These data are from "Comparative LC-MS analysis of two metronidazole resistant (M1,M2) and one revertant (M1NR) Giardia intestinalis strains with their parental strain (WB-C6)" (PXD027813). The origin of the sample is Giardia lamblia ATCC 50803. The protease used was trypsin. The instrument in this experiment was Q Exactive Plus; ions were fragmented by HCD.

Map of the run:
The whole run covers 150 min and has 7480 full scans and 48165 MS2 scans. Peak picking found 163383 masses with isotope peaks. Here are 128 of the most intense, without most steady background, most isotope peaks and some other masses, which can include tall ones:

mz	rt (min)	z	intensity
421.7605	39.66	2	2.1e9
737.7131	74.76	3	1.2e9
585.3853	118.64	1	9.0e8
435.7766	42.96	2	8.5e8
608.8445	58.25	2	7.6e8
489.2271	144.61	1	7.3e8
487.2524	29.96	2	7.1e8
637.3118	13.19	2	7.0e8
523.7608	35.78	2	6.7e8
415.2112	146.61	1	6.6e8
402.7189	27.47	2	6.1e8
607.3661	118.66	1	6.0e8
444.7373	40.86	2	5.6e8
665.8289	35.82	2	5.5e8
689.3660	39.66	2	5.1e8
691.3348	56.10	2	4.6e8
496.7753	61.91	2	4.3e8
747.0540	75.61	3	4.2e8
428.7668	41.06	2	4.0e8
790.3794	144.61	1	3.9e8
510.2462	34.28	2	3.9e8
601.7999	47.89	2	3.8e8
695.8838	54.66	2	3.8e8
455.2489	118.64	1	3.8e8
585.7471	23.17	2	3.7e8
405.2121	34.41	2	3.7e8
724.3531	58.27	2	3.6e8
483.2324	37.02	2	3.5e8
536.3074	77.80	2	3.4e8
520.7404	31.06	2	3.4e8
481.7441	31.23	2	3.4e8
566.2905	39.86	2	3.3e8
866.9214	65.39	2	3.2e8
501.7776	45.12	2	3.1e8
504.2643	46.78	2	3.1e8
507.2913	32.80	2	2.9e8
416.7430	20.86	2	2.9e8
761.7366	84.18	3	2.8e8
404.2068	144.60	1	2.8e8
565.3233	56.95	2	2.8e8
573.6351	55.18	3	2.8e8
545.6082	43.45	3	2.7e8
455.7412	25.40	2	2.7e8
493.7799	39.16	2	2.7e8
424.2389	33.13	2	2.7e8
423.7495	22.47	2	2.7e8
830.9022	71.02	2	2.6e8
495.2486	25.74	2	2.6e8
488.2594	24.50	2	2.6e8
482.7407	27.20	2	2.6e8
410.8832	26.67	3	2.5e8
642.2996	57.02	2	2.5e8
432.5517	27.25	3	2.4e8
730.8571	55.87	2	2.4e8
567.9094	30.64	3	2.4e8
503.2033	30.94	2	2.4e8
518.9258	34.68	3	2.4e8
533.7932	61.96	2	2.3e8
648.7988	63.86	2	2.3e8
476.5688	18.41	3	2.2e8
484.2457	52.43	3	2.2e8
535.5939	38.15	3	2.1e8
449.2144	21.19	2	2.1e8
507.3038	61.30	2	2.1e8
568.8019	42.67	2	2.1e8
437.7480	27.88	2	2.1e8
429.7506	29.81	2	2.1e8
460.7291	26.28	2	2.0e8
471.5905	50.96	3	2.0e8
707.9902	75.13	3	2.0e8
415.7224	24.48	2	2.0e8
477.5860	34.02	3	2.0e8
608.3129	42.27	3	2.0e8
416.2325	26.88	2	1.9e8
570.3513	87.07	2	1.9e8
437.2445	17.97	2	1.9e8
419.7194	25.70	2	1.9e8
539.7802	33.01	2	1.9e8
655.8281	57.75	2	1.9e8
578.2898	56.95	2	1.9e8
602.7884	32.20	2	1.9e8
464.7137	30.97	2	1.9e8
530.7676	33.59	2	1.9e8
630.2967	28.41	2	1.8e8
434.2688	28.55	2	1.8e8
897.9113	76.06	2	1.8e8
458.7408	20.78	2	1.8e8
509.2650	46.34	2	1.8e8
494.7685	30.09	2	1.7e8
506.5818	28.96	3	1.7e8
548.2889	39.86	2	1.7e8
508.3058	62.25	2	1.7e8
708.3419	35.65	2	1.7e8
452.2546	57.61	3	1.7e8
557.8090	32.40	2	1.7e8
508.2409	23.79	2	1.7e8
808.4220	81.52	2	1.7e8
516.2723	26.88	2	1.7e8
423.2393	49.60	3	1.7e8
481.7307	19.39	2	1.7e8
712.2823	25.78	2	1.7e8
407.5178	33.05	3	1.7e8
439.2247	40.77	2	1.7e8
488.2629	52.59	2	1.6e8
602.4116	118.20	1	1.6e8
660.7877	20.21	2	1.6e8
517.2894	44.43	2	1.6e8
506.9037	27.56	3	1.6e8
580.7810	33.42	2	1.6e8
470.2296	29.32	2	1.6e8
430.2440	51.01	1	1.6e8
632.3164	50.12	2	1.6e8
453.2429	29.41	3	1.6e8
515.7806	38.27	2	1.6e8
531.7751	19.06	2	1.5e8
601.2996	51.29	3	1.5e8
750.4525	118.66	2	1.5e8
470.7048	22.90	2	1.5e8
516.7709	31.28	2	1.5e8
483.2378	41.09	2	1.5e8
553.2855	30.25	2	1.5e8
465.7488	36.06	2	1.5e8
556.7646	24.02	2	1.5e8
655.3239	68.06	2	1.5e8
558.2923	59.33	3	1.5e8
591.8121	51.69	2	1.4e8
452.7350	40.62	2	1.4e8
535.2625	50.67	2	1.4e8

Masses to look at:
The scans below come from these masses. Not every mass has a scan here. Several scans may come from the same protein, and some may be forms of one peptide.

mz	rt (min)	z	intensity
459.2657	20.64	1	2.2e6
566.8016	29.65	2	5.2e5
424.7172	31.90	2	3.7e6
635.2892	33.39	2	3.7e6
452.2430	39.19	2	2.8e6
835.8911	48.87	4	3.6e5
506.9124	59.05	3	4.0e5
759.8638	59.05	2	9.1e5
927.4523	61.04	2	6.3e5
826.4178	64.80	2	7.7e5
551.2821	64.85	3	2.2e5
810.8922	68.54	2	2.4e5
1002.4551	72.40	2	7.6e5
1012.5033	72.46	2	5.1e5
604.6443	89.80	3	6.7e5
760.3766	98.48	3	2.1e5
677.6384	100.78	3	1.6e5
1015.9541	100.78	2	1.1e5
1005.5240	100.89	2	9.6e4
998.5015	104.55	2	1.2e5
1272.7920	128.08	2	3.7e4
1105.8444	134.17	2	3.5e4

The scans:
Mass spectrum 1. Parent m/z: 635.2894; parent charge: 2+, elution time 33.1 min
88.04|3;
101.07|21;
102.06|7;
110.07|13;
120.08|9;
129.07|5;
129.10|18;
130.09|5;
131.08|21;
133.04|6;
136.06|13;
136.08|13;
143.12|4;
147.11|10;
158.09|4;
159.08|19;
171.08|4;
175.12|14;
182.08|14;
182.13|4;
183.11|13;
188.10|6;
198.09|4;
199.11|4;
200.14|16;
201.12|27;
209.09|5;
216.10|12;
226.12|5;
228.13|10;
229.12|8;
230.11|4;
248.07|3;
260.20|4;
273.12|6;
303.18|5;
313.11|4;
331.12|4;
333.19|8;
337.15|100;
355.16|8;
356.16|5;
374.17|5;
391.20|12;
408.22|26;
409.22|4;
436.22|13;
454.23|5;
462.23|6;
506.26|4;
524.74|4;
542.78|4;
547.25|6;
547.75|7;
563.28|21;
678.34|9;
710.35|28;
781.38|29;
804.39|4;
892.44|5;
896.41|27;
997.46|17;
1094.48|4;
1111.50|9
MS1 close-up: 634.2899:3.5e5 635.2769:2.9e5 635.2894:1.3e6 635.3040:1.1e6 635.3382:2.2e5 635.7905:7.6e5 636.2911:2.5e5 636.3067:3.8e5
Suggested sequence: SANTDAFTESAR
Posterior probability: 99%
Other possibilities: none close
From: Kinase, NEK (GL50803_004977, A8BN67)
Fragment ions:
88.04|3 imm. D;
101.07|21 ?;
102.06|7 imm. E;
110.07|13 ?;
120.08|9 imm. F;
129.07|5 ?;
129.10|18 ?;
130.09|5 ?;
131.08|21 a(2);
133.04|6 ?;
136.06|13 ?;
136.08|13 ?;
143.12|4 ?;
147.11|10 ?;
158.09|4 y(1)-NH3;
159.08|19 b(2);
171.08|4 ?;
175.12|14 y(1);
182.08|14 ?;
182.13|4 ?;
183.11|13 ?;
188.10|6 ?;
198.09|4 ?;
199.11|4 ?;
200.14|16 ?;
201.12|27 ?;
209.09|5 ?;
216.10|12 ?;
226.12|5 ?;
228.13|10 ?;
229.12|8 ?;
230.11|4 ?;
248.07|3 ?;
260.20|4 ?;
273.12|6 b(3);
303.18|5 ?;
313.11|4 internal NTD-H2O;
331.12|4 internal NTD;
333.19|8 y(3);
337.15|100 ?;
355.16|8 ?;
356.16|5 b(4)-H2O;
374.17|5 b(4);
391.20|12 y(7)++;
408.22|26 ?;
409.22|4 ?;
436.22|13 ?;
454.23|5 ?;
462.23|6 y(4);
506.26|4 ?;
524.74|4 ?;
542.78|4 ?;
547.25|6 y(10)-H2O++;
547.75|7 y(10)-NH3++;
563.28|21 y(5);
678.34|9 ?;
710.35|28 y(6);
781.38|29 y(7);
804.39|4 ?;
892.44|5 ?;
896.41|27 y(8);
997.46|17 y(9);
1094.48|4 y(10)-NH3;
1111.50|9 y(10)

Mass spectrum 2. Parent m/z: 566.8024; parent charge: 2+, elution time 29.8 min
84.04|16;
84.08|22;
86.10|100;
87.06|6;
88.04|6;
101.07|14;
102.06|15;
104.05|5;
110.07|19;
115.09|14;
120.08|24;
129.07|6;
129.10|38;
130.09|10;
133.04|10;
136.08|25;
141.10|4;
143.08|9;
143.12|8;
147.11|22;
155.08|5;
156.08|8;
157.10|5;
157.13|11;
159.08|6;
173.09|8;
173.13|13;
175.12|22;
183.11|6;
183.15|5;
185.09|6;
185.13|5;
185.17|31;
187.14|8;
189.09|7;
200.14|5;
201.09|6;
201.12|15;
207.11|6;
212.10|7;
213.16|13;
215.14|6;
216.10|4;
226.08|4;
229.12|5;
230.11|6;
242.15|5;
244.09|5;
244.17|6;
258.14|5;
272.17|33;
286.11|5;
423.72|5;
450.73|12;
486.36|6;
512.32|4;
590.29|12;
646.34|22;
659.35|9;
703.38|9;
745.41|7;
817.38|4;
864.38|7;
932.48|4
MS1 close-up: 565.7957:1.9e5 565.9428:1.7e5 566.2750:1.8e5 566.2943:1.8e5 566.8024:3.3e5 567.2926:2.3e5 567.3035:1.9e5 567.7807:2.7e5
Suggested sequence: ISTQLAEQSR
Posterior probability: 65%
Other possibilities: none close
From: Ankyrin repeat protein 1 (GL50803_0024590, A8B9I8), if the peptide is right
Fragment ions:
84.04|16 imm. E-H2O;
84.08|22 ?;
86.10|100 imm. L/I;
87.06|6 ?;
88.04|6 ?;
101.07|14 imm. Q;
102.06|15 imm. E;
104.05|5 ?;
110.07|19 ?;
115.09|14 ?;
120.08|24 ?;
129.07|6 ?;
129.10|38 ?;
130.09|10 ?;
133.04|10 ?;
136.08|25 ?;
141.10|4 ?;
143.08|9 ?;
143.12|8 ?;
147.11|22 ?;
155.08|5 ?;
156.08|8 ?;
157.10|5 ?;
157.13|11 ?;
159.08|6 ?;
173.09|8 ?;
173.13|13 a(2);
175.12|22 y(1);
183.11|6 b(2)-H2O;
183.15|5 ?;
185.09|6 ?;
185.13|5 ?;
185.17|31 ?;
187.14|8 ?;
189.09|7 ?;
200.14|5 ?;
201.09|6 ?;
201.12|15 b(2);
207.11|6 ?;
212.10|7 ?;
213.16|13 ?;
215.14|6 ?;
216.10|4 ?;
226.08|4 ?;
229.12|5 ?;
230.11|6 ?;
242.15|5 ?;
244.09|5 ?;
244.17|6 ?;
258.14|5 ?;
272.17|33 ?;
286.11|5 ?;
423.72|5 ?;
450.73|12 ?;
486.36|6 ?;
512.32|4 ?;
590.29|12 y(5);
646.34|22 ?;
659.35|9 ?;
703.38|9 y(6);
745.41|7 ?;
817.38|4 ?;
864.38|7 ?;
932.48|4 y(8)

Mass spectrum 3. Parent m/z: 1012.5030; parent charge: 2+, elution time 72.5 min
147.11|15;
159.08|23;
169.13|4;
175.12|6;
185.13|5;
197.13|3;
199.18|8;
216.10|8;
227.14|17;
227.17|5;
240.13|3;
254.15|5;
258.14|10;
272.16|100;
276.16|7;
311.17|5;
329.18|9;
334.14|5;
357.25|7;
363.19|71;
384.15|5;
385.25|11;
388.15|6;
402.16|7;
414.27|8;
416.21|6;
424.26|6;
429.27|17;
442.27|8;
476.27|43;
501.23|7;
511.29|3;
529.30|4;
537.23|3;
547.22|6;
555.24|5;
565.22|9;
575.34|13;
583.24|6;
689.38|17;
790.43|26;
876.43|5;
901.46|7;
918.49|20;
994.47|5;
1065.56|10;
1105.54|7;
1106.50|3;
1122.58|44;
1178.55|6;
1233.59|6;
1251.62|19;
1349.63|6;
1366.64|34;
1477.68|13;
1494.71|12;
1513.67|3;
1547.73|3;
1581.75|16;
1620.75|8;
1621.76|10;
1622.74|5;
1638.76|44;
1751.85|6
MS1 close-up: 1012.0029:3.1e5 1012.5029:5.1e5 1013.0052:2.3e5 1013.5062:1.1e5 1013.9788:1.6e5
Suggested sequence: SALLGSQDEGFQTNVISEK isolated at M+1
Posterior probability: 99%
Other possibilities: none close
From: Uncharacterized protein (GL50803_007233, A8BIM7)
Fragment ions:
147.11|15 y(1);
159.08|23 b(2);
169.13|4 ?;
175.12|6 ?;
185.13|5 internal AL;
197.13|3 ?;
199.18|8 internal LL-CO;
216.10|8 internal SQ;
227.14|17 ?;
227.17|5 internal LL;
240.13|3 ?;
254.15|5 b(3)-H2O;
258.14|10 y(2)-H2O;
272.16|100 b(3);
276.16|7 y(2);
311.17|5 ?;
329.18|9 ?;
334.14|5 internal EGF;
357.25|7 a(4);
363.19|71 y(3);
384.15|5 ?;
385.25|11 b(4);
388.15|6 internal GSQD;
402.16|7 ?;
414.27|8 a(5);
416.21|6 ?;
424.26|6 b(5)-H2O;
429.27|17 ?;
442.27|8 b(5);
476.27|43 y(4);
501.23|7 ?;
511.29|3 b(6)-H2O;
529.30|4 b(6);
537.23|3 ?;
547.22|6 ?;
555.24|5 ?;
565.22|9 ?;
575.34|13 y(5);
583.24|6 ?;
689.38|17 y(6);
790.43|26 y(7);
876.43|5 y(16)++;
901.46|7 y(8)-NH3;
918.49|20 y(8);
994.47|5 ?;
1065.56|10 y(9);
1105.54|7 ?;
1106.50|3 ?;
1122.58|44 y(10);
1178.55|6 ?;
1233.59|6 b(12);
1251.62|19 y(11);
1349.63|6 y(12)-NH3;
1366.64|34 y(12);
1477.68|13 y(13)-NH3;
1494.71|12 y(13);
1513.67|3 ?;
1547.73|3 b(15);
1581.75|16 y(14);
1620.75|8 y(15)-H2O;
1621.76|10 y(15)-NH3;
1622.74|5 ?;
1638.76|44 y(15);
1751.85|6 y(16)

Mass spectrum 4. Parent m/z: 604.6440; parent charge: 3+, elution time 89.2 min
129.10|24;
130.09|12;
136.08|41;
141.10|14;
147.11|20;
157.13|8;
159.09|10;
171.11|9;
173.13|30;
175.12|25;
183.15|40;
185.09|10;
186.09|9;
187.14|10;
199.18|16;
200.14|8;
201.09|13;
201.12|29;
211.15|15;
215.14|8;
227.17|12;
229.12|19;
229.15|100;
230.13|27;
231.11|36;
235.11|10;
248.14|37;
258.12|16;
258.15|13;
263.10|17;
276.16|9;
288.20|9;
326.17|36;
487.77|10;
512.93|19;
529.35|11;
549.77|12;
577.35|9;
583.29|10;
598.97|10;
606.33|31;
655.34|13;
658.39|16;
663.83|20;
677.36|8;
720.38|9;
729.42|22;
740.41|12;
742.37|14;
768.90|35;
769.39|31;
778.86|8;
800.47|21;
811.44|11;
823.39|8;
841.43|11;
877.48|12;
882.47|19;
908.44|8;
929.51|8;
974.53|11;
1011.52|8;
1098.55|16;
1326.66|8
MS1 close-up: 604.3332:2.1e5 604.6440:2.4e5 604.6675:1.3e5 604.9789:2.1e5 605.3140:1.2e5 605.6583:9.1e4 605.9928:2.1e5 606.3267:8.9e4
Suggested sequence: QFPLDLSELNHLEEK
Posterior probability: 99%
Other possibilities: none close
From: Ankyrin repeat protein 1 (GL50803_0024590, A8B9I8)
Fragment ions:
129.10|24 y(1)-H2O;
130.09|12 y(1)-NH3;
136.08|41 ?;
141.10|14 ?;
147.11|20 y(1);
157.13|8 ?;
159.09|10 ?;
171.11|9 ?;
173.13|30 ?;
175.12|25 ?;
183.15|40 ?;
185.09|10 ?;
186.09|9 ?;
187.14|10 ?;
199.18|16 ?;
200.14|8 ?;
201.09|13 ?;
201.12|29 ?;
211.15|15 ?;
215.14|8 ?;
227.17|12 ?;
229.12|19 ?;
229.15|100 ?;
230.13|27 ?;
231.11|36 ?;
235.11|10 ?;
248.14|37 a(2);
258.12|16 b(2)-H2O;
258.15|13 y(2)-H2O;
263.10|17 ?;
276.16|9 y(2);
288.20|9 ?;
326.17|36 internal PLD;
487.77|10 ?;
512.93|19 y(13)+++;
529.35|11 ?;
549.77|12 y(9)++;
577.35|9 ?;
583.29|10 b(5)-H2O;
598.97|10 p-NH3+++;
606.33|31 y(10)++;
655.34|13 y(5);
658.39|16 ?;
663.83|20 y(11)++;
677.36|8 ?;
720.38|9 y(12)++;
729.42|22 ?;
740.41|12 ?;
742.37|14 ?;
768.90|35 b(13)++;
769.39|31 y(6);
778.86|8 ?;
800.47|21 ?;
811.44|11 ?;
823.39|8 ?;
841.43|11 ?;
877.48|12 ?;
882.47|19 y(7);
908.44|8 ?;
929.51|8 ?;
974.53|11 ?;
1011.52|8 y(8);
1098.55|16 y(9);
1326.66|8 y(11)

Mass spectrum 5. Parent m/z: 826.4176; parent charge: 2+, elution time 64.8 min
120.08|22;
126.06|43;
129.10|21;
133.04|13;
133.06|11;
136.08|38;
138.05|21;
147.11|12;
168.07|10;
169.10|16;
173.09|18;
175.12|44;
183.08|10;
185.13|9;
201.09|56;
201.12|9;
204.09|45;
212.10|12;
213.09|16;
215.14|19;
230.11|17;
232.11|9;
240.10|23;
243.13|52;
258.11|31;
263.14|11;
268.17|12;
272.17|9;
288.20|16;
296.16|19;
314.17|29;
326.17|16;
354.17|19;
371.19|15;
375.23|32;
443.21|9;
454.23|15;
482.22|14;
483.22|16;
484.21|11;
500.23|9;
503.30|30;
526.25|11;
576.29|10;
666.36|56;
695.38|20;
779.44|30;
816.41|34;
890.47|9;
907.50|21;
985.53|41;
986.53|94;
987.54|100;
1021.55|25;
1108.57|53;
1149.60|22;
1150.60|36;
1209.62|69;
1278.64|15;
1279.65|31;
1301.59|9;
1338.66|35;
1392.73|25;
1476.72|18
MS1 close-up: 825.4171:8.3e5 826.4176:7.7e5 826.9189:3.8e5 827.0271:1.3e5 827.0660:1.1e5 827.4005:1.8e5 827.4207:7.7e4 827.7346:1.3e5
Suggested sequence: EALETSNQLYQSIR
Posterior probability: 99%
Other possibilities: none close
From: Ankyrin repeat protein 1 (GL50803_0024590, A8B9I8)
Fragment ions:
120.08|22 ?;
126.06|43 ?;
129.10|21 ?;
133.04|13 ?;
133.06|11 ?;
136.08|38 imm. Y;
138.05|21 ?;
147.11|12 ?;
168.07|10 ?;
169.10|16 ?;
173.09|18 a(2);
175.12|44 y(1);
183.08|10 b(2)-H2O;
185.13|9 ?;
201.09|56 b(2);
201.12|9 ?;
204.09|45 ?;
212.10|12 ?;
213.09|16 ?;
215.14|19 ?;
230.11|17 ?;
232.11|9 ?;
240.10|23 ?;
243.13|52 ?;
258.11|31 ?;
263.14|11 ?;
268.17|12 ?;
272.17|9 ?;
288.20|16 y(2);
296.16|19 b(3)-H2O;
314.17|29 b(3);
326.17|16 ?;
354.17|19 ?;
371.19|15 ?;
375.23|32 y(3);
443.21|9 b(4);
454.23|15 ?;
482.22|14 ?;
483.22|16 ?;
484.21|11 ?;
500.23|9 ?;
503.30|30 y(4);
526.25|11 b(5)-H2O;
576.29|10 ?;
666.36|56 y(5);
695.38|20 ?;
779.44|30 y(6);
816.41|34 ?;
890.47|9 y(7)-NH3;
907.50|21 y(7);
985.53|41 ?;
986.53|94 ?;
987.54|100 ?;
1021.55|25 y(8);
1108.57|53 y(9);
1149.60|22 ?;
1150.60|36 ?;
1209.62|69 y(10);
1278.64|15 ?;
1279.65|31 ?;
1301.59|9 ?;
1338.66|35 y(11);
1392.73|25 ?;
1476.72|18 ?

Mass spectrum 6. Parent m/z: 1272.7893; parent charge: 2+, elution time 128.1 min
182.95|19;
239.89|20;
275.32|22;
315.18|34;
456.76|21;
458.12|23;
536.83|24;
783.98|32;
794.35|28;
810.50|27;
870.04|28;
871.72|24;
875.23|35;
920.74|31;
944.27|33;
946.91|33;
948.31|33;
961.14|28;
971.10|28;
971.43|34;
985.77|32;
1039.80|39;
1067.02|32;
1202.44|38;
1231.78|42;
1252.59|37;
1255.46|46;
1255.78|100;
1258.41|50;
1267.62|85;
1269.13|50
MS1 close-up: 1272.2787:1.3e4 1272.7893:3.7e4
Suggested sequence: unassigned

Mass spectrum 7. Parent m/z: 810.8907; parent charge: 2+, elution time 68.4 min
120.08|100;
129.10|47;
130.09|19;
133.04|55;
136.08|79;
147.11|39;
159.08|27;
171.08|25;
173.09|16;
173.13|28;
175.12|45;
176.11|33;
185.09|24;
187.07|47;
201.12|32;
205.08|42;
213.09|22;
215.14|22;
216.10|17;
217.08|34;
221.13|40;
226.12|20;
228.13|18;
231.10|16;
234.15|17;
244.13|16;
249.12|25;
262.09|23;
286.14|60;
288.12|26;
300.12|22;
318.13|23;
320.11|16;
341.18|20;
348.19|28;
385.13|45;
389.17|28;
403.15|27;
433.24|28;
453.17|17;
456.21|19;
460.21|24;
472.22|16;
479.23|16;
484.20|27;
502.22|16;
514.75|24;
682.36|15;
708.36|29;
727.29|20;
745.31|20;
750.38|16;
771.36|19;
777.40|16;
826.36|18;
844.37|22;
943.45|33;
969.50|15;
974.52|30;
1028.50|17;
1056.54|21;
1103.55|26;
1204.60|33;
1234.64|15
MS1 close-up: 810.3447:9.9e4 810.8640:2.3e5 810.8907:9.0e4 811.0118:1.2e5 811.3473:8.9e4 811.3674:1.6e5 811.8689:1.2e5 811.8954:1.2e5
Suggested sequence: IGDMTEEDALLSAQK
Posterior probability: 85%
Other possibilities: none close
From: CPSF A subunit-containing protein (GL50803_0089050, A8BB13)
Fragment ions:
120.08|100 ?;
129.10|47 y(1)-H2O;
130.09|19 y(1)-NH3;
133.04|55 ?;
136.08|79 ?;
147.11|39 y(1);
159.08|27 ?;
171.08|25 ?;
173.09|16 ?;
173.13|28 ?;
175.12|45 ?;
176.11|33 ?;
185.09|24 ?;
187.07|47 ?;
201.12|32 ?;
205.08|42 ?;
213.09|22 ?;
215.14|22 ?;
216.10|17 ?;
217.08|34 ?;
221.13|40 ?;
226.12|20 ?;
228.13|18 ?;
231.10|16 ?;
234.15|17 ?;
244.13|16 ?;
249.12|25 ?;
262.09|23 ?;
286.14|60 b(3);
288.12|26 ?;
300.12|22 ?;
318.13|23 ?;
320.11|16 ?;
341.18|20 ?;
348.19|28 ?;
385.13|45 ?;
389.17|28 ?;
403.15|27 ?;
433.24|28 y(4);
453.17|17 ?;
456.21|19 ?;
460.21|24 ?;
472.22|16 ?;
479.23|16 ?;
484.20|27 ?;
502.22|16 ?;
514.75|24 ?;
682.36|15 ?;
708.36|29 ?;
727.29|20 ?;
745.31|20 ?;
750.38|16 ?;
771.36|19 ?;
777.40|16 ?;
826.36|18 ?;
844.37|22 ?;
943.45|33 ?;
969.50|15 ?;
974.52|30 y(9);
1028.50|17 ?;
1056.54|21 ?;
1103.55|26 y(10);
1204.60|33 y(11);
1234.64|15 ?

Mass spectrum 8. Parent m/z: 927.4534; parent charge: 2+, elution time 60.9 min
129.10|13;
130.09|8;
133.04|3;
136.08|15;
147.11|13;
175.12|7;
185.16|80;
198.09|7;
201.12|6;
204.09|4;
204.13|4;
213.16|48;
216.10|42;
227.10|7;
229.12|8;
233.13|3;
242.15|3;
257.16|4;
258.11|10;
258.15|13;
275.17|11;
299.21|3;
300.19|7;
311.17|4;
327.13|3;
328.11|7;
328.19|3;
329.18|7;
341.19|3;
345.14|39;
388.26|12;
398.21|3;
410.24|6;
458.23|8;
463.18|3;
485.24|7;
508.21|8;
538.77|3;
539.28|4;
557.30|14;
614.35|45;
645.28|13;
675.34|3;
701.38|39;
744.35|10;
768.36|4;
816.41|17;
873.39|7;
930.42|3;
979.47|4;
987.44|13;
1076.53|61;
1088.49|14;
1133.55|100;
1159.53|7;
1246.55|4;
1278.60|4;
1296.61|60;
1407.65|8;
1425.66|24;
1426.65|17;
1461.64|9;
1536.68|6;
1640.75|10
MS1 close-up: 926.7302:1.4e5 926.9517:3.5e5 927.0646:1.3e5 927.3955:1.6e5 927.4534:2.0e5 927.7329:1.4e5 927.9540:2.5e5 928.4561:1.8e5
Suggested sequence: VLSQEYGPYDSPELQK isolated at M+1
Posterior probability: 99%
Other possibilities: none close
From: Kinase, NEK (GL50803_004977, A8BN67)
Fragment ions:
129.10|13 y(1)-H2O;
130.09|8 y(1)-NH3;
133.04|3 ?;
136.08|15 imm. Y;
147.11|13 y(1);
175.12|7 ?;
185.16|80 a(2);
198.09|7 internal SQ-H2O;
201.12|6 internal LS;
204.09|4 ?;
204.13|4 ?;
213.16|48 b(2);
216.10|42 internal SQ;
227.10|7 internal PE;
229.12|8 ?;
233.13|3 ?;
242.15|3 internal LQ;
257.16|4 y(2)-H2O;
258.11|10 internal QE;
258.15|13 y(2)-NH3;
275.17|11 y(2);
299.21|3 ?;
300.19|7 b(3);
311.17|4 internal LSQ-H2O;
327.13|3 internal SQE-H2O;
328.11|7 ?;
328.19|3 ?;
329.18|7 internal LSQ;
341.19|3 ?;
345.14|39 internal SQE;
388.26|12 y(3);
398.21|3 ?;
410.24|6 b(4)-H2O;
458.23|8 internal LSQE;
463.18|3 internal PYDS;
485.24|7 ?;
508.21|8 internal SQEY;
538.77|3 y(9)++;
539.28|4 b(5)-H2O;
557.30|14 b(5);
614.35|45 y(5);
645.28|13 ?;
675.34|3 ?;
701.38|39 y(6);
744.35|10 ?;
768.36|4 y(13)-H2O++;
816.41|17 y(7);
873.39|7 ?;
930.42|3 ?;
979.47|4 y(8);
987.44|13 ?;
1076.53|61 y(9);
1088.49|14 ?;
1133.55|100 y(10);
1159.53|7 ?;
1246.55|4 ?;
1278.60|4 y(11)-H2O;
1296.61|60 y(11);
1407.65|8 y(12)-H2O;
1425.66|24 y(12);
1426.65|17 ?;
1461.64|9 ?;
1536.68|6 y(13)-NH3;
1640.75|10 y(14)

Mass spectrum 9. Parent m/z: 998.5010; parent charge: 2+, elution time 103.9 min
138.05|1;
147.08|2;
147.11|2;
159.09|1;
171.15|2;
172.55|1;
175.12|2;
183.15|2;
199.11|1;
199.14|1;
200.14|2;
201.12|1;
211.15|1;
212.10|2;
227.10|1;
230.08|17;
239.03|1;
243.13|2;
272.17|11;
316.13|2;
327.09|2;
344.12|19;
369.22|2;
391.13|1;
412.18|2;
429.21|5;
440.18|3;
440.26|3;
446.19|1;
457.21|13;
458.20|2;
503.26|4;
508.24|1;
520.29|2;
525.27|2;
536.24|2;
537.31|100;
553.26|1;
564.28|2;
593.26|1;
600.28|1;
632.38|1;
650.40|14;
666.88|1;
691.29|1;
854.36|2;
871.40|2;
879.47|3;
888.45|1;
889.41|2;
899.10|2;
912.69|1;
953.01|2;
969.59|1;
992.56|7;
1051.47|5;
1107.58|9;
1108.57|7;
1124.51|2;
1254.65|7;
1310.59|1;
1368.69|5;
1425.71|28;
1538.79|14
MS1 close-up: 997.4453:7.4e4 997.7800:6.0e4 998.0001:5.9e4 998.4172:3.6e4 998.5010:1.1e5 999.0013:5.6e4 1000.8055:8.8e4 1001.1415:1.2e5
Suggested sequence: unknown

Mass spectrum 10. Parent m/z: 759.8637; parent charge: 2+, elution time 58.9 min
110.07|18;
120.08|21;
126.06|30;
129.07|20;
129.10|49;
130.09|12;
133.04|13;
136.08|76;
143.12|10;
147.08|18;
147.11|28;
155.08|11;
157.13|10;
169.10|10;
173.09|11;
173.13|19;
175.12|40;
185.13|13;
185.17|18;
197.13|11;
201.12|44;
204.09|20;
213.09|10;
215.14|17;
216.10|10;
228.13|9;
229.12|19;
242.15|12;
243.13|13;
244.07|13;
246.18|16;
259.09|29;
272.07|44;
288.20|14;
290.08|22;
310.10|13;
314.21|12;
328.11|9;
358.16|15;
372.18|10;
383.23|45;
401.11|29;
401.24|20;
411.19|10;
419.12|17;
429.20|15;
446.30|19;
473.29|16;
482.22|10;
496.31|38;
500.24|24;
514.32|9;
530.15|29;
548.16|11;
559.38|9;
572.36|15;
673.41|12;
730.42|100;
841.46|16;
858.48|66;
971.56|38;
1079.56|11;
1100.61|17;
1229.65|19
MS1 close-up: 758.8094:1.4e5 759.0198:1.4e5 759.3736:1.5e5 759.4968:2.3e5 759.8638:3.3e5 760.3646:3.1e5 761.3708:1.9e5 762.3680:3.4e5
Suggested sequence: EC[+57.0215]EELQGTVNALR
Posterior probability: 99%
Other possibilities: none close
From: Ankyrin repeat protein 1 (GL50803_0024590, A8B9I8)
Fragment ions:
110.07|18 ?;
120.08|21 ?;
126.06|30 ?;
129.07|20 ?;
129.10|49 ?;
130.09|12 ?;
133.04|13 imm. C(cam);
136.08|76 ?;
143.12|10 ?;
147.08|18 ?;
147.11|28 ?;
155.08|11 ?;
157.13|10 ?;
169.10|10 ?;
173.09|11 ?;
173.13|19 ?;
175.12|40 y(1);
185.13|13 ?;
185.17|18 ?;
197.13|11 ?;
201.12|44 ?;
204.09|20 ?;
213.09|10 ?;
215.14|17 ?;
216.10|10 ?;
228.13|9 ?;
229.12|19 ?;
242.15|12 ?;
243.13|13 ?;
244.07|13 ?;
246.18|16 ?;
259.09|29 ?;
272.07|44 b(2)-H2O;
288.20|14 y(2);
290.08|22 b(2);
310.10|13 ?;
314.21|12 ?;
328.11|9 ?;
358.16|15 ?;
372.18|10 ?;
383.23|45 ?;
401.11|29 b(3)-H2O;
401.24|20 ?;
411.19|10 ?;
419.12|17 b(3);
429.20|15 ?;
446.30|19 ?;
473.29|16 y(4);
482.22|10 ?;
496.31|38 ?;
500.24|24 internal EELQ;
514.32|9 ?;
530.15|29 b(4)-H2O;
548.16|11 b(4);
559.38|9 ?;
572.36|15 y(5);
673.41|12 y(6);
730.42|100 y(7);
841.46|16 y(8)-NH3;
858.48|66 y(8);
971.56|38 y(9);
1079.56|11 ?;
1100.61|17 y(10);
1229.65|19 y(11)

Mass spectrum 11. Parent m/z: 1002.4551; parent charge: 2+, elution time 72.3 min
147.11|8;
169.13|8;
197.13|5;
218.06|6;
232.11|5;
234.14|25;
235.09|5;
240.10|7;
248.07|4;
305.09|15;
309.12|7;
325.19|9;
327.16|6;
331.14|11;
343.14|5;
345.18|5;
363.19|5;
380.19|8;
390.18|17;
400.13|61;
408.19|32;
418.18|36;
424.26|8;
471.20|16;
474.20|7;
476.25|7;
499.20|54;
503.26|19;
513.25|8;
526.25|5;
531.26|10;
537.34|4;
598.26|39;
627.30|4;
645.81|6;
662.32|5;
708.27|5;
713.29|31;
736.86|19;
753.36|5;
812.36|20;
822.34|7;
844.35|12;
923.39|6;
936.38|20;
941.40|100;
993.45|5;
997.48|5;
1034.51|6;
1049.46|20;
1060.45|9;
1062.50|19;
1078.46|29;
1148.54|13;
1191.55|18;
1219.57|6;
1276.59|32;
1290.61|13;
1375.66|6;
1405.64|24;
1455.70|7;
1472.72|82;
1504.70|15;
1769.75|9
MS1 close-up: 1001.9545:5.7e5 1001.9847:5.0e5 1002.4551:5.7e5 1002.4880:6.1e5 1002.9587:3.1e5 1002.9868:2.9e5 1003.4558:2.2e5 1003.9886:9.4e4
Suggested sequence: none found

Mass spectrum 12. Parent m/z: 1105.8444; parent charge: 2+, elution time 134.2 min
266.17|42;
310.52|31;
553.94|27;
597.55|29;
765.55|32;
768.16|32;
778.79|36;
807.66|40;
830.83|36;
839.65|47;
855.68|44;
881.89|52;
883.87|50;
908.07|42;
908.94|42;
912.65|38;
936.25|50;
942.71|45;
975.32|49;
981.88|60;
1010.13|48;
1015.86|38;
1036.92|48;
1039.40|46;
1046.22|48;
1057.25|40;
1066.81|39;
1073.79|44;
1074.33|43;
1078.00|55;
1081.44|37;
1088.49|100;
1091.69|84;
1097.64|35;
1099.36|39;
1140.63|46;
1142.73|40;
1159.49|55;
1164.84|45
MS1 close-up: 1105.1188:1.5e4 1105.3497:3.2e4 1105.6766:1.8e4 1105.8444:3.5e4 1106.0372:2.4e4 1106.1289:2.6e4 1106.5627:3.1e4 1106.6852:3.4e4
Suggested sequence: unknown

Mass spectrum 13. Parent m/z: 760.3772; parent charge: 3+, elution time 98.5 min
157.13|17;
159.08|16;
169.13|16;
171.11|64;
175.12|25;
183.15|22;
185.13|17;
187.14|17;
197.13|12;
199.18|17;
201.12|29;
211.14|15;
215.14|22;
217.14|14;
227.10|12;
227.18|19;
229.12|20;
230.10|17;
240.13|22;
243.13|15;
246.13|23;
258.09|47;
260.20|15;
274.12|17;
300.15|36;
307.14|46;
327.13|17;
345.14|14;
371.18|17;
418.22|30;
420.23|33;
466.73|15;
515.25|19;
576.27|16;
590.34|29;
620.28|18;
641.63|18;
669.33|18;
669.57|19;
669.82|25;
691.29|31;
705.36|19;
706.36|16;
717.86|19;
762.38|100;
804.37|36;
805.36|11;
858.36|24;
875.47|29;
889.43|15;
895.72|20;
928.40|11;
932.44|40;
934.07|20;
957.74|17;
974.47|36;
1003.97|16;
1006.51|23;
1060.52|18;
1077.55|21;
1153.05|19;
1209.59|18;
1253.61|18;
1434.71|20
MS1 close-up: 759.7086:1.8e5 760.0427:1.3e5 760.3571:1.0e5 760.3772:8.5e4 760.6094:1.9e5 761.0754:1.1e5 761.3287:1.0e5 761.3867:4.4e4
Suggested sequence: GLESQPVDSSSLAMLGDGILC[+57.0215]K isolated at M+2
Posterior probability: 99%
Other possibilities: none close
From: Uncharacterized protein (GL50803_007233, A8BIM7)
Fragment ions:
157.13|17 ?;
159.08|16 ?;
169.13|16 ?;
171.11|64 b(2);
175.12|25 ?;
183.15|22 ?;
185.13|17 ?;
187.14|17 ?;
197.13|12 ?;
199.18|17 ?;
201.12|29 ?;
211.14|15 ?;
215.14|22 ?;
217.14|14 ?;
227.10|12 ?;
227.18|19 ?;
229.12|20 ?;
230.10|17 ?;
240.13|22 ?;
243.13|15 ?;
246.13|23 ?;
258.09|47 ?;
260.20|15 ?;
274.12|17 ?;
300.15|36 b(3);
307.14|46 y(2);
327.13|17 internal ESQ-H2O;
345.14|14 internal ESQ;
371.18|17 ?;
418.22|30 ?;
420.23|33 y(3);
466.73|15 ?;
515.25|19 b(5);
576.27|16 ?;
590.34|29 y(5);
620.28|18 ?;
641.63|18 ?;
669.33|18 ?;
669.57|19 ?;
669.82|25 ?;
691.29|31 ?;
705.36|19 y(6);
706.36|16 ?;
717.86|19 y(14)-NH3++;
762.38|100 y(7);
804.37|36 ?;
805.36|11 ?;
858.36|24 ?;
875.47|29 y(8);
889.43|15 ?;
895.72|20 ?;
928.40|11 ?;
932.44|40 ?;
934.07|20 ?;
957.74|17 ?;
974.47|36 ?;
1003.97|16 ?;
1006.51|23 y(9);
1060.52|18 y(10)-NH3;
1077.55|21 y(10);
1153.05|19 ?;
1209.59|18 ?;
1253.61|18 b(13)-H2O;
1434.71|20 y(14)-NH3

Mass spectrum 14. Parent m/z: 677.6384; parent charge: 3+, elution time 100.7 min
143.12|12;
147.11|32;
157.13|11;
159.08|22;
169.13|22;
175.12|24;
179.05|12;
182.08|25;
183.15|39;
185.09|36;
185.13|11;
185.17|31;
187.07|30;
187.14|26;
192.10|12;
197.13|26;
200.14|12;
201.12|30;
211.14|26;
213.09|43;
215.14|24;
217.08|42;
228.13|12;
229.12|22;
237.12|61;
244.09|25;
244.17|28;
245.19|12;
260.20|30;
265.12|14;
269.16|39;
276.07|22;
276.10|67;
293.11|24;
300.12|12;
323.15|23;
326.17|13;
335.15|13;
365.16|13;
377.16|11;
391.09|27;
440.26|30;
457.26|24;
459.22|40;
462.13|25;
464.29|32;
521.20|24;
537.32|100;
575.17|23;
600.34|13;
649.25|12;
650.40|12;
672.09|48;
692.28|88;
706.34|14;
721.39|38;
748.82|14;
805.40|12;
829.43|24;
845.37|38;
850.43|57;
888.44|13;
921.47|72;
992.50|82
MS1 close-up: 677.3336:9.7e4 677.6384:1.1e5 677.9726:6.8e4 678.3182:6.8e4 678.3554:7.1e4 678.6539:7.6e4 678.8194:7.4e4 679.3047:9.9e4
Suggested sequence: [+42.0106]-AADC[+57.0215]DYSTLAAEEQGFLK
Posterior probability: 99%
Other possibilities: none close
From: Uncharacterized protein (GL50803_007233, A8BIM7)
Fragment ions:
143.12|12 ?;
147.11|32 y(1);
157.13|11 ?;
159.08|22 ?;
169.13|22 ?;
175.12|24 ?;
179.05|12 ?;
182.08|25 ?;
183.15|39 ?;
185.09|36 b(2);
185.13|11 ?;
185.17|31 ?;
187.07|30 ?;
187.14|26 ?;
192.10|12 ?;
197.13|26 ?;
200.14|12 ?;
201.12|30 ?;
211.14|26 ?;
213.09|43 ?;
215.14|24 ?;
217.08|42 ?;
228.13|12 ?;
229.12|22 ?;
237.12|61 ?;
244.09|25 ?;
244.17|28 ?;
245.19|12 ?;
260.20|30 y(2);
265.12|14 ?;
269.16|39 ?;
276.07|22 ?;
276.10|67 ?;
293.11|24 ?;
300.12|12 b(3);
323.15|23 ?;
326.17|13 ?;
335.15|13 ?;
365.16|13 ?;
377.16|11 ?;
391.09|27 internal DC[+57.0215]D;
440.26|30 ?;
457.26|24 ?;
459.22|40 ?;
462.13|25 internal ADC[+57.0215]D;
464.29|32 y(4);
521.20|24 ?;
537.32|100 ?;
575.17|23 b(5);
600.34|13 ?;
649.25|12 ?;
650.40|12 ?;
672.09|48 ?;
692.28|88 ?;
706.34|14 ?;
721.39|38 y(6);
748.82|14 ?;
805.40|12 ?;
829.43|24 ?;
845.37|38 ?;
850.43|57 y(7);
888.44|13 ?;
921.47|72 y(8);
992.50|82 y(9)

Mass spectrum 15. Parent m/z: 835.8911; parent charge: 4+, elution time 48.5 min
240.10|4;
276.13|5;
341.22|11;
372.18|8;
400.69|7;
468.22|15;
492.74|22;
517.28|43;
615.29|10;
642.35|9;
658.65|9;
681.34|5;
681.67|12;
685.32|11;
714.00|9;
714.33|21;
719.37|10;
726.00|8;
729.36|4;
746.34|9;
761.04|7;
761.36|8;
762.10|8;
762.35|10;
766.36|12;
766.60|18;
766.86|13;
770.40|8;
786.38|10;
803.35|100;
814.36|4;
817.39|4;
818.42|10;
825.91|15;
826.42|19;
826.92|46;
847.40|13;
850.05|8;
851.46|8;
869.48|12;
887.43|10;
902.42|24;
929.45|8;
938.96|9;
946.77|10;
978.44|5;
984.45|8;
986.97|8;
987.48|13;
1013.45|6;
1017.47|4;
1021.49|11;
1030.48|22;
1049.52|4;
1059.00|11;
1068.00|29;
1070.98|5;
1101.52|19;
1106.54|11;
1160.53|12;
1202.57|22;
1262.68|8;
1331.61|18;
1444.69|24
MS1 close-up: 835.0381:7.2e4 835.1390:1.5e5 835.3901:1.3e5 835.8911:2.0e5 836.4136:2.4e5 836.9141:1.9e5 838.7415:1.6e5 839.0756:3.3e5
Suggested sequence: unidentified

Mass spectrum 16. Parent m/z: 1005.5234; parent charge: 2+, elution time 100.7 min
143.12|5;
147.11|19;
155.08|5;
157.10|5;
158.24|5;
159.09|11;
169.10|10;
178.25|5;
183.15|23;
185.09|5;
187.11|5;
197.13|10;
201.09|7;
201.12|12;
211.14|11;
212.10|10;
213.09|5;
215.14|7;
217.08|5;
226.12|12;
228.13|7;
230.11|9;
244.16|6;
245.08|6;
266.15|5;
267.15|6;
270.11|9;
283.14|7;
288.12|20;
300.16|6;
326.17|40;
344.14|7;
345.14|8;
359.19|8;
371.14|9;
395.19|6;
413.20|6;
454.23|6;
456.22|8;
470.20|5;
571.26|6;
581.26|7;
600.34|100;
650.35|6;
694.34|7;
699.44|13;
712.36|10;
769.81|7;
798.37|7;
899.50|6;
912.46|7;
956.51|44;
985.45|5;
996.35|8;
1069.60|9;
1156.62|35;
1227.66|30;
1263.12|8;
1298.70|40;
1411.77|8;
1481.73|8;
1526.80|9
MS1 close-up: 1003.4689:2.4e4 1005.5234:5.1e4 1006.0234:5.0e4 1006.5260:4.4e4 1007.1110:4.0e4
Suggested sequence: GESPIDIAASLGGEIPQEVK
Posterior probability: 90%
Other possibilities: none close
From: Ankyrin repeat protein 1 (GL50803_0024590, A8B9I8)
Fragment ions:
143.12|5 ?;
147.11|19 y(1);
155.08|5 ?;
157.10|5 internal SP-CO;
158.24|5 ?;
159.09|11 ?;
169.10|10 ?;
178.25|5 ?;
183.15|23 internal PI-CO;
185.09|5 internal SP;
187.11|5 ?;
197.13|10 ?;
201.09|7 ?;
201.12|12 internal SL;
211.14|11 internal PI;
212.10|10 internal AAS-H2O;
213.09|5 ?;
215.14|7 ?;
217.08|5 internal ES;
226.12|12 internal PQ;
228.13|7 internal LGG;
230.11|9 internal AAS;
244.16|6 ?;
245.08|6 ?;
266.15|5 ?;
267.15|6 ?;
270.11|9 ?;
283.14|7 ?;
288.12|20 ?;
300.16|6 internal DIA;
326.17|40 internal PID;
344.14|7 ?;
345.14|8 ?;
359.19|8 ?;
371.14|9 ?;
395.19|6 ?;
413.20|6 internal SPID;
454.23|6 ?;
456.22|8 ?;
470.20|5 ?;
571.26|6 ?;
581.26|7 b(6)-H2O;
600.34|100 y(5);
650.35|6 ?;
694.34|7 b(7)-H2O;
699.44|13 ?;
712.36|10 b(7);
769.81|7 ?;
798.37|7 ?;
899.50|6 ?;
912.46|7 ?;
956.51|44 y(9);
985.45|5 ?;
996.35|8 ?;
1069.60|9 y(10);
1156.62|35 y(11);
1227.66|30 y(12);
1263.12|8 ?;
1298.70|40 y(13);
1411.77|8 y(14);
1481.73|8 ?;
1526.80|9 y(15)

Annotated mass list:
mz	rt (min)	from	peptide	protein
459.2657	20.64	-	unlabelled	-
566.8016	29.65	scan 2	ISTQLAEQSR (uncertain)	Ankyrin repeat protein 1 (A8B9I8), if the peptide is right
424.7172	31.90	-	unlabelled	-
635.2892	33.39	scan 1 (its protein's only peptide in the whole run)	SANTDAFTESAR	Kinase, NEK (A8BN67) (rests on one peptide)
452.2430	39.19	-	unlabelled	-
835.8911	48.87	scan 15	unlabelled	-
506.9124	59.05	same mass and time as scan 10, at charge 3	EC[+57.0215]EELQGTVNALR	Ankyrin repeat protein 1 (A8B9I8)
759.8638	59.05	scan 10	EC[+57.0215]EELQGTVNALR	Ankyrin repeat protein 1 (A8B9I8)
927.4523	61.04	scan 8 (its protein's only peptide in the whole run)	VLSQEYGPYDSPELQK isolated at M+1	Kinase, NEK (A8BN67) (rests on one peptide)
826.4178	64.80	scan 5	EALETSNQLYQSIR	Ankyrin repeat protein 1 (A8B9I8)
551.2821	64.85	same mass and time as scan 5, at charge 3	EALETSNQLYQSIR	Ankyrin repeat protein 1 (A8B9I8)
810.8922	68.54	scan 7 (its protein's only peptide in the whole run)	IGDMTEEDALLSAQK	CPSF A subunit-containing protein (A8BB13) (rests on one peptide)
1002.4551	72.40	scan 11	unlabelled	-
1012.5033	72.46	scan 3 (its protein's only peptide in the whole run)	SALLGSQDEGFQTNVISEK isolated at M+1	Uncharacterized protein (A8BIM7) (rests on one peptide)
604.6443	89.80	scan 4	QFPLDLSELNHLEEK	Ankyrin repeat protein 1 (A8B9I8)
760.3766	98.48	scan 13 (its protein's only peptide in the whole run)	GLESQPVDSSSLAMLGDGILC[+57.0215]K isolated at M+2	Uncharacterized protein (A8BIM7) (rests on one peptide)
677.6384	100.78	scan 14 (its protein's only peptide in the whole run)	[+42.0106]-AADC[+57.0215]DYSTLAAEEQGFLK	Uncharacterized protein (A8BIM7) (rests on one peptide)
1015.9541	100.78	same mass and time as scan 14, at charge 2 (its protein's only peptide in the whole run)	[+42.0106]-AADC[+57.0215]DYSTLAAEEQGFLK	Uncharacterized protein (A8BIM7) (rests on one peptide)
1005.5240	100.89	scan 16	GESPIDIAASLGGEIPQEVK	Ankyrin repeat protein 1 (A8B9I8)
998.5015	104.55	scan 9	unlabelled	-
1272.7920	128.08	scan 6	unlabelled	-
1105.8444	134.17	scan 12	unlabelled	-

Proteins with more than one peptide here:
- Scans 1 and 8: 2 peptides of Kinase, NEK (GL50803_004977, A8BN67). These scans cover residues 161-172 and 258-273 of its 385 residues.
- Scans 3, 13 and 14: 3 peptides of Uncharacterized protein (GL50803_007233, A8BIM7). These scans cover residues 2-19, 120-141 and 392-410 of its 432 residues.
- Scans 4, 5, 10 and 16: 4 peptides of Ankyrin repeat protein 1 (GL50803_0024590, A8B9I8). These scans cover residues 150-164, 434-460 and 935-954 of its 970 residues. Scan 2 may belong here too.